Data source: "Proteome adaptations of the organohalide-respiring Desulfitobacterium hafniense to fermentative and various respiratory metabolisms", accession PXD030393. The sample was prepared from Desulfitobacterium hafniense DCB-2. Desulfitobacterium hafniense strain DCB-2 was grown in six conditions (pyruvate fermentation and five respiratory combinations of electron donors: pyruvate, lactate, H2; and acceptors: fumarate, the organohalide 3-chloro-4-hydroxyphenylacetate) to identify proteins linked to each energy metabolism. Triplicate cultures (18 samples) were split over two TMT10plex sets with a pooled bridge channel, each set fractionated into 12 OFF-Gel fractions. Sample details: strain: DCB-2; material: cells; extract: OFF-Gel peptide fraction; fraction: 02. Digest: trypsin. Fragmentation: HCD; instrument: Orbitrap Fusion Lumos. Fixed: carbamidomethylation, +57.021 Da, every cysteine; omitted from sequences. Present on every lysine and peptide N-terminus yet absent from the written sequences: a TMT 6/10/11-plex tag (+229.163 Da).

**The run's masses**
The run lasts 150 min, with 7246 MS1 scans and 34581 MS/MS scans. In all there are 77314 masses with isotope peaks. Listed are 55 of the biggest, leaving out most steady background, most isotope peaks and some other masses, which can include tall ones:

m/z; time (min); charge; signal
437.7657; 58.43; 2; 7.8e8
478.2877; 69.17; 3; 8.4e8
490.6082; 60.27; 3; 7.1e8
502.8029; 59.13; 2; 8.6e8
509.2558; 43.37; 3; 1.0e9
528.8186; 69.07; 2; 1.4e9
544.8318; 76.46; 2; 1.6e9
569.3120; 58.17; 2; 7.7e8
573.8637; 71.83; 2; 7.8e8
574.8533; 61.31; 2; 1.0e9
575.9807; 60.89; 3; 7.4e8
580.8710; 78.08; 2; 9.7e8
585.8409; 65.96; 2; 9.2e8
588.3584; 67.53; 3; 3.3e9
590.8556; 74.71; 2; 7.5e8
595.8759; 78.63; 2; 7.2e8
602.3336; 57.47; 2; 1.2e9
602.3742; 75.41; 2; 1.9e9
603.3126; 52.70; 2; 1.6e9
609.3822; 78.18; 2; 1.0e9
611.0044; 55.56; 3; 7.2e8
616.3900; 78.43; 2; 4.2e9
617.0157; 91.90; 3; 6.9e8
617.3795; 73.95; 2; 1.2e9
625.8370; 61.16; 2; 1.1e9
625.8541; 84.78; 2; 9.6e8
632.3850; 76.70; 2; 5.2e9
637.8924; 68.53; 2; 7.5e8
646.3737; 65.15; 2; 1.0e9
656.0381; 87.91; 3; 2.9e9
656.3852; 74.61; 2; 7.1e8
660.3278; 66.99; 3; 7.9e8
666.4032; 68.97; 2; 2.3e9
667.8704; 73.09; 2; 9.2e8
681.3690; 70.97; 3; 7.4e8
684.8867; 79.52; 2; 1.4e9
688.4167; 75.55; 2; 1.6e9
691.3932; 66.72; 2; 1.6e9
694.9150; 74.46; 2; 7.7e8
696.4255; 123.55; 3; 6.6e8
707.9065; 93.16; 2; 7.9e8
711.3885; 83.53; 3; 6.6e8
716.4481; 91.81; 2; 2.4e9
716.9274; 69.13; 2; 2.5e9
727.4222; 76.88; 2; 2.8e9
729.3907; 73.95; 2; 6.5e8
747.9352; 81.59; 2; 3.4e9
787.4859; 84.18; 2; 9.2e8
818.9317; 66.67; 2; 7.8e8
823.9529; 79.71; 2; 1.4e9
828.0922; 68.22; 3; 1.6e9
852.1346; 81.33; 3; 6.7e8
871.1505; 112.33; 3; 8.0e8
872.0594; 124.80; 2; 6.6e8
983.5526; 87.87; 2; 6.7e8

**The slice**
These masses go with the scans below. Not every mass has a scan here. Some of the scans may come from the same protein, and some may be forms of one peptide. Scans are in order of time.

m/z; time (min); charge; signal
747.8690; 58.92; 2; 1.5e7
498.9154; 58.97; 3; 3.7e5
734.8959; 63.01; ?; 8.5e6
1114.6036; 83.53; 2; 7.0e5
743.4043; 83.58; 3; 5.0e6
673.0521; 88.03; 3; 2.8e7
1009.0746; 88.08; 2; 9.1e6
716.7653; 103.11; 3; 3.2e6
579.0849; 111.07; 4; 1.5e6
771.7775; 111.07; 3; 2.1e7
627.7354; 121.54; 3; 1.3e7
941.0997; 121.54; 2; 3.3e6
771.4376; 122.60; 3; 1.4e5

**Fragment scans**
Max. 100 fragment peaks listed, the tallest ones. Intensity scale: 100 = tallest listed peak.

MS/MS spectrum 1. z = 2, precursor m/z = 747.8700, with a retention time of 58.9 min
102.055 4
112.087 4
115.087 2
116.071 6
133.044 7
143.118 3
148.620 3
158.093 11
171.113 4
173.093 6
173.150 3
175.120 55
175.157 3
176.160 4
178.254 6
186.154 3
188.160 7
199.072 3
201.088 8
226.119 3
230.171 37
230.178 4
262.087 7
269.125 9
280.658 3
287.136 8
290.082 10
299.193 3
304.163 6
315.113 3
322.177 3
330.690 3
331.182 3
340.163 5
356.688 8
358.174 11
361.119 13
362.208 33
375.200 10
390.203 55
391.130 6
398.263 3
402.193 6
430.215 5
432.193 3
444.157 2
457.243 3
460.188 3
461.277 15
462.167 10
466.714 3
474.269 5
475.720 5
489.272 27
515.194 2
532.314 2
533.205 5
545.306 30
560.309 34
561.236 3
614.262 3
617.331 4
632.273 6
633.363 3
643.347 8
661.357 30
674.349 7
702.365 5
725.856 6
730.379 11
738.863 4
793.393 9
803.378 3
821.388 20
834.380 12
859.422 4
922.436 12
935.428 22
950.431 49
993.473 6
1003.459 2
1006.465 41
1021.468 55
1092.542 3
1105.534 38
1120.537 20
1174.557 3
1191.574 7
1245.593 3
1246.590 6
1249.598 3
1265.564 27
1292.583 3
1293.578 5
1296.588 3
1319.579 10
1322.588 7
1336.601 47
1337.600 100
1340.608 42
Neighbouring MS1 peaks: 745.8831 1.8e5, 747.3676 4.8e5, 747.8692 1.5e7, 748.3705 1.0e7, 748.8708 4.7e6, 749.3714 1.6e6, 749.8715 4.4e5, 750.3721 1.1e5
Sequences that fit:
  CVATCEAVAER (99%)
Fragment ions: 102.06 = E immonium, 112.09 = R-NH3 immonium, 133.04 = C(cam) immonium, 143.12 = int VA-CO, 158.09 = y1-NH3, 171.11 = int VA, 173.09 = int AT, 175.12 = y1, 201.09 = int EA, 230.17 = whole tag, 262.09 = int TC, 287.14 = y2-NH3, 290.08 = int CE, 304.16 = y2, 358.17 = y3-NH3, 361.12 = int CEA, 362.21 = a1, 375.20 = y3, 390.20 = b1, 391.13 = int TCE, 432.19 = int VATC, 457.24 = y4-NH3, 460.19 = int CEAV, 461.28 = a2, 462.17 = int ATCE, 474.27 = y4, 489.27 = b2, 532.31 = a3, 545.31 = y5, 560.31 = b3, 633.36 = a4, 643.35 = b4-H2O, 661.36 = b4, 674.35 = y6, 738.86 = parent-H2O++, 793.39 = a5, 803.38 = b5-H2O, 821.39 = b5, 834.38 = y7, 922.44 = a6, 935.43 = y8, 950.43 = b6, 993.47 = a7, 1003.46 = b7-H2O, 1006.47 = y9, 1021.47 = b7, 1092.54 = a8, 1105.53 = y10, 1120.54 = b8, 1191.57 = b9

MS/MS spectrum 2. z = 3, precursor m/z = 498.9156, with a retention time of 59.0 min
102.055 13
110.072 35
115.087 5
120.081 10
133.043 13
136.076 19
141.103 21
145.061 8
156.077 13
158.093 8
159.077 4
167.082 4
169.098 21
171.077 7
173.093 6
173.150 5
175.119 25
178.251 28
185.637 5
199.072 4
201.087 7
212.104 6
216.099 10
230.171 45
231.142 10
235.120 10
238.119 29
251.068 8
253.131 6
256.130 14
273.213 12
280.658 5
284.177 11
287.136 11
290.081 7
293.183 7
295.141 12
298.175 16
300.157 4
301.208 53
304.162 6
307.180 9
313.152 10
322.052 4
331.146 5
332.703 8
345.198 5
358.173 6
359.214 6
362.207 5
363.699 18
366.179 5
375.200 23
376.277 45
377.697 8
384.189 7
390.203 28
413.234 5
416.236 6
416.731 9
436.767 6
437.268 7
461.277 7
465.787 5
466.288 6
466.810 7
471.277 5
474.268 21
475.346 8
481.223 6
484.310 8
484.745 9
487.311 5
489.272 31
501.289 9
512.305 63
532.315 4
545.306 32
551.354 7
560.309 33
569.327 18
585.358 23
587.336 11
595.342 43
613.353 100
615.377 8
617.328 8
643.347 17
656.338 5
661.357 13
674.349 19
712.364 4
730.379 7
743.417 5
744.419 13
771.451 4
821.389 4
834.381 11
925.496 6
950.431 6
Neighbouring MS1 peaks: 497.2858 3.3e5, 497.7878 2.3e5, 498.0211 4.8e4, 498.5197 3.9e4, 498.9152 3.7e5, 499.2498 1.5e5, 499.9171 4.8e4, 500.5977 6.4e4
The same neutral mass as scan 1, at another charge and at about the same time. The peaks in common include that scan's b6, y1, y2, y3, y4, y5, y6 and y7.
Sequences that fit:
  CVATCEAVAER (99%)
Fragment ions: 102.06 = E immonium, 133.04 = C(cam) immonium, 158.09 = y1-NH3, 175.12 = y1, 230.17 = whole tag, 287.14 = y2-NH3, 300.16 = int EAV, 304.16 = y2, 358.17 = y3-NH3, 362.21 = a1, 375.20 = y3, 390.20 = b1, 461.28 = a2, 474.27 = y4, 489.27 = b2, 532.32 = a3, 545.31 = y5, 560.31 = b3, 643.35 = b4-H2O, 656.34 = y6-H2O, 661.36 = b4, 674.35 = y6, 821.39 = b5, 834.38 = y7, 950.43 = b6

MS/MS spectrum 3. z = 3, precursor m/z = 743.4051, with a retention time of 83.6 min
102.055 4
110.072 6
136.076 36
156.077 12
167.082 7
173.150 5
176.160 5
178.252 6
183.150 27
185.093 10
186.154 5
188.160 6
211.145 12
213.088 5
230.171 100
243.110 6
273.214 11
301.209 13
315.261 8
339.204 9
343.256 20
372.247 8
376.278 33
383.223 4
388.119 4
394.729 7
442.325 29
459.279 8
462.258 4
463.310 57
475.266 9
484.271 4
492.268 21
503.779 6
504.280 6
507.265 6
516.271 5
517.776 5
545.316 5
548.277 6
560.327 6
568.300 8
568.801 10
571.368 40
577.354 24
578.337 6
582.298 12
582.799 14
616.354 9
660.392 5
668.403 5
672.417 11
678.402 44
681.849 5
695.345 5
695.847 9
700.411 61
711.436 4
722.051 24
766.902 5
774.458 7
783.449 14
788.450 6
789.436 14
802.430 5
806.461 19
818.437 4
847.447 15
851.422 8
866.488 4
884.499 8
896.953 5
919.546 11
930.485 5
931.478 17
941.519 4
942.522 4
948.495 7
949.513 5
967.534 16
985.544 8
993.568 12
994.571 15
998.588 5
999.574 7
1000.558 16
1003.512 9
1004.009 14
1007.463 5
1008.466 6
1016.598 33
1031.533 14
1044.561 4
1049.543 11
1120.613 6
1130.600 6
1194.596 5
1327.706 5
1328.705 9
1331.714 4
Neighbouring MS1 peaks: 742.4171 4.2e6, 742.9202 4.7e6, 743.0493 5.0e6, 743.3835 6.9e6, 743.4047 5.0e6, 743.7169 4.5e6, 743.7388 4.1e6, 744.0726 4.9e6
Sequences that fit:
  IVEEM[Oxidation]TTYPLQTNSK (99%)
Fragment ions: 102.06 = E immonium, 136.08 = Y immonium, 183.15 = int PL-CO, 211.15 = int PL, 230.17 = whole tag, 315.26 = a1, 339.20 = int PLQ, 343.26 = b1, 376.28 = y1, 394.73 = y5-H2O++, 442.33 = b2, 463.31 = y2, 560.33 = y3-NH3, 571.37 = b3, 577.35 = y3, 660.39 = y4-H2O, 672.42 = a4, 678.40 = y4, 700.41 = b4, 783.45 = b5-CH4SO, 788.45 = y5-H2O, 789.44 = y5-NH3, 806.46 = y5, 847.45 = b5, 884.50 = b6-CH4SO, 919.55 = y6, 930.49 = b6-H2O, 948.50 = b6, 985.54 = b7-CH4SO, 998.59 = y7-H2O, 999.57 = y7-NH3, 1016.60 = y7, 1031.53 = b7-H2O, 1049.54 = b7, 1194.60 = b8-H2O

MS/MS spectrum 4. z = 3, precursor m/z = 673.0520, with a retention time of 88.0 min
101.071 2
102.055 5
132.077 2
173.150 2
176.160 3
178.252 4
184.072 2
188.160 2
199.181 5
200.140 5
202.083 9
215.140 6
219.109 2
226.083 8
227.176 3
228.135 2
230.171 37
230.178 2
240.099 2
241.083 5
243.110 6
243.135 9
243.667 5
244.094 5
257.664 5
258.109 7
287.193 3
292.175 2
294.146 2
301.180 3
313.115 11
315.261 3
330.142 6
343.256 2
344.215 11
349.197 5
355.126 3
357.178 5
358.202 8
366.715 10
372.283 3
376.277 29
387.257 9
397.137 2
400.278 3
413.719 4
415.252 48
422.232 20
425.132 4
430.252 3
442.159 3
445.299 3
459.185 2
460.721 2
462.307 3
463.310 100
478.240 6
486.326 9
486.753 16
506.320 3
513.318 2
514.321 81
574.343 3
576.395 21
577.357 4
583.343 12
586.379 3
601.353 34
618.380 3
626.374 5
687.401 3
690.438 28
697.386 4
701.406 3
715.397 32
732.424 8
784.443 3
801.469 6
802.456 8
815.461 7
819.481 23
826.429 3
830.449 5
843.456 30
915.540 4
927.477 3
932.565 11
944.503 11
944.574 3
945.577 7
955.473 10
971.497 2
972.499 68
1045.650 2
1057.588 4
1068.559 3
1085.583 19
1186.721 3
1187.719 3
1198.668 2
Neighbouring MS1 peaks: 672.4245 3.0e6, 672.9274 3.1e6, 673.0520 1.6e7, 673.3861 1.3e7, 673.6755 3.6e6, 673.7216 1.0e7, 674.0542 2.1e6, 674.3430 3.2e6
Sequences that fit:
  NAVSNQELLENISK (99%)
Fragment ions: 101.07 = Q immonium, 102.06 = E immonium, 184.07 = int SN-H2O, 199.18 = int LL-CO, 200.14 = int NI-CO, 202.08 = int SN, 215.14 = int EL-CO, 226.08 = int EN-H2O, 227.18 = int LL, 228.14 = int NI, 230.17 = whole tag, 240.10 = int QE-H2O, 243.11 = int NQ, 243.14 = int EL, 244.09 = int EN, 258.11 = int QE, 330.14 = int SNQ, 344.22 = b1, 357.18 = int LEN, 376.28 = y1, 387.26 = a2, 415.25 = b2, 445.30 = y2-H2O, 459.19 = int SNQE, 463.31 = y2, 486.33 = a3, 514.32 = b3, 576.40 = y3, 583.34 = b4-H2O, 601.35 = b4, 687.40 = a5, 690.44 = y4, 697.39 = b5-H2O, 715.40 = b5, 801.47 = y5-H2O, 802.46 = y5-NH3, 815.46 = a6, 819.48 = y5, 826.43 = b6-NH3, 843.46 = b6, 915.54 = y6-NH3, 932.57 = y6, 944.50 = a7, 955.47 = b7-NH3, 972.50 = b7, 1045.65 = y7, 1057.59 = a8, 1068.56 = b8-NH3, 1085.58 = b8, 1198.67 = b9

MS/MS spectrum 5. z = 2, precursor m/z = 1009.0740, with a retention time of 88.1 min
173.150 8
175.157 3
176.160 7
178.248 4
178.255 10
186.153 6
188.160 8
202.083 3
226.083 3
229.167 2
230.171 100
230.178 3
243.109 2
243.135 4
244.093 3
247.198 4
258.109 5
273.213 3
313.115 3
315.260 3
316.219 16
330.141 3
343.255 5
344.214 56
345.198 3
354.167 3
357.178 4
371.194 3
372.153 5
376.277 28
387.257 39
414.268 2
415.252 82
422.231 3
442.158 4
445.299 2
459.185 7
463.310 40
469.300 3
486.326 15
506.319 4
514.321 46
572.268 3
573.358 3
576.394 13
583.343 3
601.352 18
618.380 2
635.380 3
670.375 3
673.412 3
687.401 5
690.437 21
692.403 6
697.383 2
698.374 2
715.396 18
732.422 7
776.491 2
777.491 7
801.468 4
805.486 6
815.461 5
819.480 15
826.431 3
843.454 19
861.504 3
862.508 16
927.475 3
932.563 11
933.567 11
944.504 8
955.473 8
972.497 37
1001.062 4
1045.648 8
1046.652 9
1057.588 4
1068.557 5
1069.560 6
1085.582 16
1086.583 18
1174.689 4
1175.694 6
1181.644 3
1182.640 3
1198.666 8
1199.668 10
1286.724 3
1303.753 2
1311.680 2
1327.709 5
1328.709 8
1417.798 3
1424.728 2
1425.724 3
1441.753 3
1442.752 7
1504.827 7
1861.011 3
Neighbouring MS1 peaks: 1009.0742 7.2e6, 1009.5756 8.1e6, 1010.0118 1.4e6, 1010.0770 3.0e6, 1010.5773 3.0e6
The same neutral mass as scan 4, at another charge and at about the same time. The peaks in common include scan 4's b9, y1, y2, y3, y4, y5, y6 and y7.
Sequences that fit:
  NAVSNQELLENISK (99%)
Fragment ions: 202.08 = int SN, 226.08 = int EN-H2O, 230.17 = whole tag, 243.11 = int NQ, 243.14 = int EL, 244.09 = int EN, 258.11 = int QE, 316.22 = a1, 330.14 = int SNQ, 344.21 = b1, 357.18 = int LEN, 371.19 = int QEL, 372.15 = int NQE, 376.28 = y1, 387.26 = a2, 415.25 = b2, 445.30 = y2-H2O, 459.19 = int SNQE, 463.31 = y2, 486.33 = a3, 514.32 = b3, 573.36 = a4, 576.39 = y3, 583.34 = b4-H2O, 601.35 = b4, 673.41 = y4-NH3, 687.40 = a5, 690.44 = y4, 697.38 = b5-H2O, 698.37 = b5-NH3, 715.40 = b5, 801.47 = y5-H2O, 815.46 = a6, 819.48 = y5, 826.43 = b6-NH3, 843.45 = b6, 932.56 = y6, 933.57 = y6 iso1, 944.50 = a7, 955.47 = b7-NH3, 972.50 = b7, 1045.65 = y7, 1046.65 = y7 iso1, 1057.59 = a8, 1068.56 = b8-NH3, 1069.56 = b8-NH3 iso1, 1085.58 = b8, 1086.58 = b8 iso1, 1174.69 = y8, 1181.64 = b9-NH3, 1182.64 = b9-NH3 iso1, 1198.67 = b9, 1199.67 = b9 iso1, 1327.71 = b10, 1424.73 = b11-NH3, 1425.72 = b11-NH3 iso1, 1441.75 = b11

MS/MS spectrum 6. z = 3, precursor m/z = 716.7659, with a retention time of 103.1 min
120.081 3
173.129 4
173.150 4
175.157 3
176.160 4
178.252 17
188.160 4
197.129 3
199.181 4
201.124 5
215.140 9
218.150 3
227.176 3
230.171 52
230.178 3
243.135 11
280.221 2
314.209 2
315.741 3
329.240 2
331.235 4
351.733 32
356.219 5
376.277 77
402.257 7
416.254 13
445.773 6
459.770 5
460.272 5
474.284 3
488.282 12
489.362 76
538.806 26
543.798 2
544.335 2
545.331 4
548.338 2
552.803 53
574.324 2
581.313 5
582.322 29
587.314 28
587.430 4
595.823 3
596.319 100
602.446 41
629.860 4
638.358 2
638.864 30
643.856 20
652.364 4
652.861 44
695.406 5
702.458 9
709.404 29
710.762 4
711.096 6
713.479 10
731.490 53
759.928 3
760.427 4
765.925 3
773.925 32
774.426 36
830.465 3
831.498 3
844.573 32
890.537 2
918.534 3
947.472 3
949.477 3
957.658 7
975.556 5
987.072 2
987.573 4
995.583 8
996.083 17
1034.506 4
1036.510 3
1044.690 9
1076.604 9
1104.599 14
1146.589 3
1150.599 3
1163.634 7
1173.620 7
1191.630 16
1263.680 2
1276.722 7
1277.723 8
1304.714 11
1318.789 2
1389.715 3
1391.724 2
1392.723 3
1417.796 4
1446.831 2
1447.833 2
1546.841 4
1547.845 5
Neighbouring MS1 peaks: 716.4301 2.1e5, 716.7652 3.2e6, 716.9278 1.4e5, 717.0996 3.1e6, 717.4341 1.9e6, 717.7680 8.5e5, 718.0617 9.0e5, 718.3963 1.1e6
Sequences that fit:
  KDESGESLLEILK (99%)
Fragment ions: 173.13 = int SL-CO, 199.18 = int LL-CO, 201.12 = int SL, 215.14 = int LE-CO, 227.18 = int LL, 230.17 = whole tag, 243.14 = int LE, 314.21 = int SLL, 351.73 = b2++, 356.22 = int LLE, 376.28 = y1, 416.25 = b3++, 459.77 = b4++, 460.27 = b4++ iso1, 488.28 = b5++, 489.36 = y2, 543.80 = b6-H2O++, 552.80 = b6++, 587.31 = b7-H2O++, 587.43 = b1, 596.32 = b7++, 602.45 = y3, 643.86 = b8-H2O++, 652.86 = b8++, 702.46 = b2, 709.40 = b9++, 710.76 = parent-H2O+++, 711.10 = parent-NH3+++, 713.48 = y4-H2O, 731.49 = y4, 773.93 = b10++, 774.43 = b10++ iso1, 830.47 = b11++, 831.50 = b3, 844.57 = y5, 890.54 = a4, 918.53 = b4, 957.66 = y6, 975.56 = b5, 1044.69 = y7, 1076.60 = a6, 1104.60 = b6, 1163.63 = a7, 1173.62 = b7-H2O, 1191.63 = b7, 1276.72 = a8, 1277.72 = a8 iso1, 1304.71 = b8, 1417.80 = b9, 1446.83 = y11, 1447.83 = y11 iso1, 1546.84 = b10, 1547.85 = b10 iso1

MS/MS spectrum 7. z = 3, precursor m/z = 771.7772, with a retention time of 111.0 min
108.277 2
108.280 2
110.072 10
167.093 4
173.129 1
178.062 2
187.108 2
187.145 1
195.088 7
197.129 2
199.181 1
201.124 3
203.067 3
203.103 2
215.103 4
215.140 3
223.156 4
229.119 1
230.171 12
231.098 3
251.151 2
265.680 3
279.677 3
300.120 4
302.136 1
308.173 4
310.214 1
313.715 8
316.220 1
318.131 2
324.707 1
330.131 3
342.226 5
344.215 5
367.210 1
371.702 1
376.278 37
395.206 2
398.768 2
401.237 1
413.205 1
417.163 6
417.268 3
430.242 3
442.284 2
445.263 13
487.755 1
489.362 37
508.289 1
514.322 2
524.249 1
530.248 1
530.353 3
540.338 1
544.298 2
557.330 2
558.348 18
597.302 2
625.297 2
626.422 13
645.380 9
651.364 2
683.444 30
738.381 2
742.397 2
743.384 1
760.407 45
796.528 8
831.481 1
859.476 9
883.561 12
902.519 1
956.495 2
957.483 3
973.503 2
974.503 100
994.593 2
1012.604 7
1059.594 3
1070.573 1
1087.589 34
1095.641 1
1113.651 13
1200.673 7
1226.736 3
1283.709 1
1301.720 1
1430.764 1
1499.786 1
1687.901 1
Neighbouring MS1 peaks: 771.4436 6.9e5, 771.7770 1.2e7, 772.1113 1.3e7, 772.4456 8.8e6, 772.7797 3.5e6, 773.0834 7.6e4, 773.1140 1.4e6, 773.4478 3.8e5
Sequences that fit:
  NTISDVDLITESLGHIK (99%)
Fragment ions: 110.07 = H immonium, 167.09 = int GH-CO, 173.13 = int IS-CO, 187.11 = int DV-CO, 187.15 = int TI-CO, 195.09 = int GH, 197.13 = int TI-H2O, 201.12 = int IS, 203.07 = int SD, 203.10 = int TE-CO, 215.10 = int DV, 215.14 = int TI, 223.16 = int HI-CO, 229.12 = int DL, 230.17 = whole tag, 231.10 = int TE, 251.15 = int HI, 300.12 = int TES-H2O, 302.14 = int SDV, 308.17 = int LGH, 313.72 = y3++, 316.22 = a1, 318.13 = int TES, 330.13 = int DVD, 342.23 = y4++, 344.22 = b1, 376.28 = y1, 395.21 = int SLGH, 398.77 = y5++, 417.16 = int SDVD, 417.27 = a2, 442.28 = y6++, 445.26 = b2, 489.36 = y2, 530.35 = a3, 540.34 = b3-H2O, 557.33 = y8++, 558.35 = b3, 626.42 = y3, 645.38 = b4, 683.44 = y4, 742.40 = b5-H2O, 743.38 = b5-NH3, 760.41 = b5, 796.53 = y5, 831.48 = a6, 859.48 = b6, 883.56 = y6, 956.50 = b7-H2O, 957.48 = b7-NH3, 974.50 = b7, 994.59 = y7-H2O, 1012.60 = y7, 1059.59 = a8, 1087.59 = b8, 1095.64 = y8-H2O, 1113.65 = y8, 1200.67 = b9, 1226.74 = y9, 1283.71 = b10-H2O, 1301.72 = b10, 1430.76 = b11, 1499.79 = b12-H2O, 1687.90 = b14

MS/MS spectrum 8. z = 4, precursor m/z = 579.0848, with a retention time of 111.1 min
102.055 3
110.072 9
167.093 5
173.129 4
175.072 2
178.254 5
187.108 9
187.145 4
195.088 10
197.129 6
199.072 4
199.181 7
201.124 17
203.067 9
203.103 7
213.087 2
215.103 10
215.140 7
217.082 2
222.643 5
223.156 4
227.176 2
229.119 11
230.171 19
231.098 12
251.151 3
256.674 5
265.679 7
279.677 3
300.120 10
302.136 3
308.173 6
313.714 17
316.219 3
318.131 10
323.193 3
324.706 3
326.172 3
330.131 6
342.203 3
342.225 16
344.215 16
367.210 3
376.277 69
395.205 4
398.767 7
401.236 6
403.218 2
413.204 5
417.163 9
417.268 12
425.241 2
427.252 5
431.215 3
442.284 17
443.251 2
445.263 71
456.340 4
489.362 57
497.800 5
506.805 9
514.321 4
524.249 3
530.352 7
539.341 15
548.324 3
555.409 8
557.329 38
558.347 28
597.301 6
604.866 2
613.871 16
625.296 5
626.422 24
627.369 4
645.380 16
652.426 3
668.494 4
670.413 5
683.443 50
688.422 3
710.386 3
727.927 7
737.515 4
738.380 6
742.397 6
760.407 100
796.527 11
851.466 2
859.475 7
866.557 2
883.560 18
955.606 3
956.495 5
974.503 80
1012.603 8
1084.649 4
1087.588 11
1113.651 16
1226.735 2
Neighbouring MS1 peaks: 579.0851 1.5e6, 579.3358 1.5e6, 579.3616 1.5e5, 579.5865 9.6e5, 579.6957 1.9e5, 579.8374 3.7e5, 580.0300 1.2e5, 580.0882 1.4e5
Same neutral mass as scan 7, at another charge and at about the same time. The peaks in common include that scan's y5, y5++, y6, y6++, y7, y8, y8++ and y9.
Sequences that fit:
  NTISDVDLITESLGHIK (99%)
Fragment ions: 102.06 = E immonium, 110.07 = H immonium, 167.09 = int GH-CO, 173.13 = int IS-CO, 175.07 = int SD-CO, 187.11 = int DV-CO, 187.15 = int TI-CO, 195.09 = int GH, 197.13 = int TI-H2O, 199.07 = int ES-H2O, 199.18 = int LI-CO, 201.12 = int IS, 203.07 = int SD, 203.10 = int TE-CO, 213.09 = int TE-H2O, 215.10 = int DV, 215.14 = int TI, 217.08 = int ES, 223.16 = int HI-CO, 227.18 = int LI, 229.12 = int DL, 230.17 = whole tag, 231.10 = int TE, 251.15 = int HI, 300.12 = int TES-H2O, 302.14 = int SDV, 308.17 = int LGH, 313.71 = y3++, 316.22 = a1, 318.13 = int TES, 330.13 = int DVD, 342.20 = int DLI, 342.23 = y4++, 344.22 = b1, 376.28 = y1, 395.21 = int SLGH, 398.77 = y5++, 417.16 = int SDVD, 417.27 = a2, 427.25 = b2-H2O, 431.22 = int ITES, 442.28 = y6++, 443.25 = int DLIT, 445.26 = b2, 489.36 = y2, 497.80 = y7-H2O++, 506.81 = y7++, 530.35 = a3, 548.32 = y8-H2O++, 557.33 = y8++, 558.35 = b3, 604.87 = y9-H2O++, 613.87 = y9++, 626.42 = y3, 627.37 = b4-H2O, 645.38 = b4, 670.41 = y10++, 683.44 = y4, 727.93 = y11++, 742.40 = b5-H2O, 760.41 = b5, 796.53 = y5, 859.48 = b6, 883.56 = y6, 956.50 = b7-H2O, 974.50 = b7, 1012.60 = y7, 1087.59 = b8, 1113.65 = y8, 1226.74 = y9

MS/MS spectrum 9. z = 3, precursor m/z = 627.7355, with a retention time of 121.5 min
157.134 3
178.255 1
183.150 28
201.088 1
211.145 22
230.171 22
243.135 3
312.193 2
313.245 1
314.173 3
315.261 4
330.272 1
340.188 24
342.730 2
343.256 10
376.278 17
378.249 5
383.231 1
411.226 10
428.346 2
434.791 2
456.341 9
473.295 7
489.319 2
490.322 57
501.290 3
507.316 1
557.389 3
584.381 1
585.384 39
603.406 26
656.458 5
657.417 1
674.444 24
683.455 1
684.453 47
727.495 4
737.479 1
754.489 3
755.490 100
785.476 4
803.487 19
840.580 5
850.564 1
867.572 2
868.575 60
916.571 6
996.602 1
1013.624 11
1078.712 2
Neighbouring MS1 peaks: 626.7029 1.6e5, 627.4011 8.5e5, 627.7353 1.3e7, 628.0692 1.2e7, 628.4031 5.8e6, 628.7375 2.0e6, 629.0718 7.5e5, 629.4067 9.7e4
Sequences that fit:
  LIEVALPLEAINK (99%)
Fragment ions: 183.15 = int LP-CO, 201.09 = int EA, 211.15 = int LP, 230.17 = whole tag, 243.14 = int IE, 314.17 = int LEA, 315.26 = a1, 340.19 = int PLE, 343.26 = b1, 376.28 = y1, 411.23 = int PLEA, 428.35 = a2, 456.34 = b2, 473.30 = y2-NH3, 490.32 = y2, 507.32 = y7++, 557.39 = a3, 585.38 = b3, 603.41 = y3, 656.46 = a4, 657.42 = y4-NH3, 674.44 = y4, 684.45 = b4, 727.50 = a5, 737.48 = b5-H2O, 755.49 = b5, 785.48 = y5-H2O, 803.49 = y5, 840.58 = a6, 850.56 = b6-H2O, 868.58 = b6, 916.57 = y6, 996.60 = y7-NH3, 1013.62 = y7, 1078.71 = b8

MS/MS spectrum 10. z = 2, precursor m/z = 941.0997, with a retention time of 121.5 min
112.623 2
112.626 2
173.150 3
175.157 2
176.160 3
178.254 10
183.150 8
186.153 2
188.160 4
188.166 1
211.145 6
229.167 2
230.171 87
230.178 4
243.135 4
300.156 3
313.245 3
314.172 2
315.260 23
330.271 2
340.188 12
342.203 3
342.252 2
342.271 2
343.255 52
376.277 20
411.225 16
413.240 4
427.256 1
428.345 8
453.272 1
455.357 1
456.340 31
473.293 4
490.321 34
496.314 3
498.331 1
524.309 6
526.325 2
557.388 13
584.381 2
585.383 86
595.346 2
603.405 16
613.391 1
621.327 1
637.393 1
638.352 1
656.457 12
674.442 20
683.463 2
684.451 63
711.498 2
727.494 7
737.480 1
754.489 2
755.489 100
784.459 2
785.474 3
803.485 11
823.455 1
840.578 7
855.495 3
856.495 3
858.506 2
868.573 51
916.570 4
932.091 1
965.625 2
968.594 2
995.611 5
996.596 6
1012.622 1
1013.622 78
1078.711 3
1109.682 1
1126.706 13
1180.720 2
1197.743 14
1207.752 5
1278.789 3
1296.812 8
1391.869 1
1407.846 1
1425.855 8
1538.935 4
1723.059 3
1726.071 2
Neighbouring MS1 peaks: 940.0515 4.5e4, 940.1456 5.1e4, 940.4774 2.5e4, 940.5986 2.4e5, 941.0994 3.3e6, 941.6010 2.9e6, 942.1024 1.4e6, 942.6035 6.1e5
Same neutral mass as scan 9, at another charge and at about the same time. Shared peaks include that scan's b8, y1, y2, y3, y4, y5, y6 and y7.
Sequences that fit:
  LIEVALPLEAINK (99%)
Fragment ions: 183.15 = int LP-CO, 211.15 = int LP, 230.17 = whole tag, 243.14 = int IE, 300.16 = int EVA, 314.17 = int LEA, 315.26 = a1, 340.19 = int PLE, 342.20 = int IEV, 343.26 = b1, 376.28 = y1, 411.23 = int PLEA, 413.24 = int IEVA, 427.26 = int LEAI, 428.35 = a2, 453.27 = int LPLE, 456.34 = b2, 473.29 = y2-NH3, 490.32 = y2, 524.31 = int PLEAI, 557.39 = a3, 585.38 = b3, 603.41 = y3, 638.35 = int PLEAIN, 656.46 = a4, 674.44 = y4, 684.45 = b4, 727.49 = a5, 737.48 = b5-H2O, 755.49 = b5, 785.47 = y5-H2O, 803.49 = y5, 840.58 = a6, 868.57 = b6, 916.57 = y6, 932.09 = parent-H2O++, 965.63 = b7, 995.61 = y7-H2O, 996.60 = y7-NH3, 1013.62 = y7, 1078.71 = b8, 1109.68 = y8-NH3, 1126.71 = y8, 1180.72 = y9-NH3, 1197.74 = y9, 1207.75 = b9, 1278.79 = b10, 1296.81 = y10, 1391.87 = b11, 1407.85 = y11-H2O, 1425.86 = y11, 1538.94 = y12

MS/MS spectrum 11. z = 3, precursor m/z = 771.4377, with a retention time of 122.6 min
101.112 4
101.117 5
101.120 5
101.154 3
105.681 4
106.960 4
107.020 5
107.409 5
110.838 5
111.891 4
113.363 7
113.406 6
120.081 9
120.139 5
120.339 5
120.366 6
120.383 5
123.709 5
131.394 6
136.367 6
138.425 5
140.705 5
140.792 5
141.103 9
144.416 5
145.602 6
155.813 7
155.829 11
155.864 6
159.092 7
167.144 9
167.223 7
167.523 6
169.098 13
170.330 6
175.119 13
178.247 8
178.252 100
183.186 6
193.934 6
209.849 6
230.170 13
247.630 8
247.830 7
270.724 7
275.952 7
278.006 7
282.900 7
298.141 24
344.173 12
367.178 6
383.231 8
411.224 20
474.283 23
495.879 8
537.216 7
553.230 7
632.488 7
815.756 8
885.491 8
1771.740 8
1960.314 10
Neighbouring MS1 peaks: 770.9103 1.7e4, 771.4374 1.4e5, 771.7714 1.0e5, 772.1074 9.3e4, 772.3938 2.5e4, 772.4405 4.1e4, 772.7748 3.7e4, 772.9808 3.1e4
Sequences that fit: no confident match

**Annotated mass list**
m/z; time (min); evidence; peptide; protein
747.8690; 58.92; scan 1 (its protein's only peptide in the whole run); CVATCEAVAER; 4Fe-4S ferredoxin, iron-sulphur binding, conserved site (B8FRN3) (rests on one peptide)
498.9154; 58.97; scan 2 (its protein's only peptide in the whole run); CVATCEAVAER; 4Fe-4S ferredoxin, iron-sulphur binding, conserved site (B8FRN3) (rests on one peptide)
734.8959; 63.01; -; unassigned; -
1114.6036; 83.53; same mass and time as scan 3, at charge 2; IVEEM[Oxidation]TTYPLQTNSK; Methyl-accepting chemotaxis sensory transducer (B8FSK0)
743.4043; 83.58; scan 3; IVEEM[Oxidation]TTYPLQTNSK; Methyl-accepting chemotaxis sensory transducer (B8FSK0)
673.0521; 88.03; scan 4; NAVSNQELLENISK; Methyl-accepting chemotaxis sensory transducer (B8FSK0)
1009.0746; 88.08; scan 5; NAVSNQELLENISK; Methyl-accepting chemotaxis sensory transducer (B8FSK0)
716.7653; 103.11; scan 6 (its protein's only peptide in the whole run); KDESGESLLEILK; Transcriptional regulator, CdaR (B8FTD6) (rests on one peptide)
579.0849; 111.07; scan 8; NTISDVDLITESLGHIK; Methyl-accepting chemotaxis sensory transducer (B8FSK0)
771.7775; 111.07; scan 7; NTISDVDLITESLGHIK; Methyl-accepting chemotaxis sensory transducer (B8FSK0)
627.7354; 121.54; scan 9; LIEVALPLEAINK; DUF1156 domain-containing protein (B8FV57)
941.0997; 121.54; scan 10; LIEVALPLEAINK; DUF1156 domain-containing protein (B8FV57)
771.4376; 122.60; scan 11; unassigned; -

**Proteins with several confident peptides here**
- Scans 3, 4, 5, 7 and 8: 3 peptides of Methyl-accepting chemotaxis sensory transducer (Dhaf_2177, B8FSK0). These scans cover residues 278-294, 358-371 and 386-400 of its 493 residues.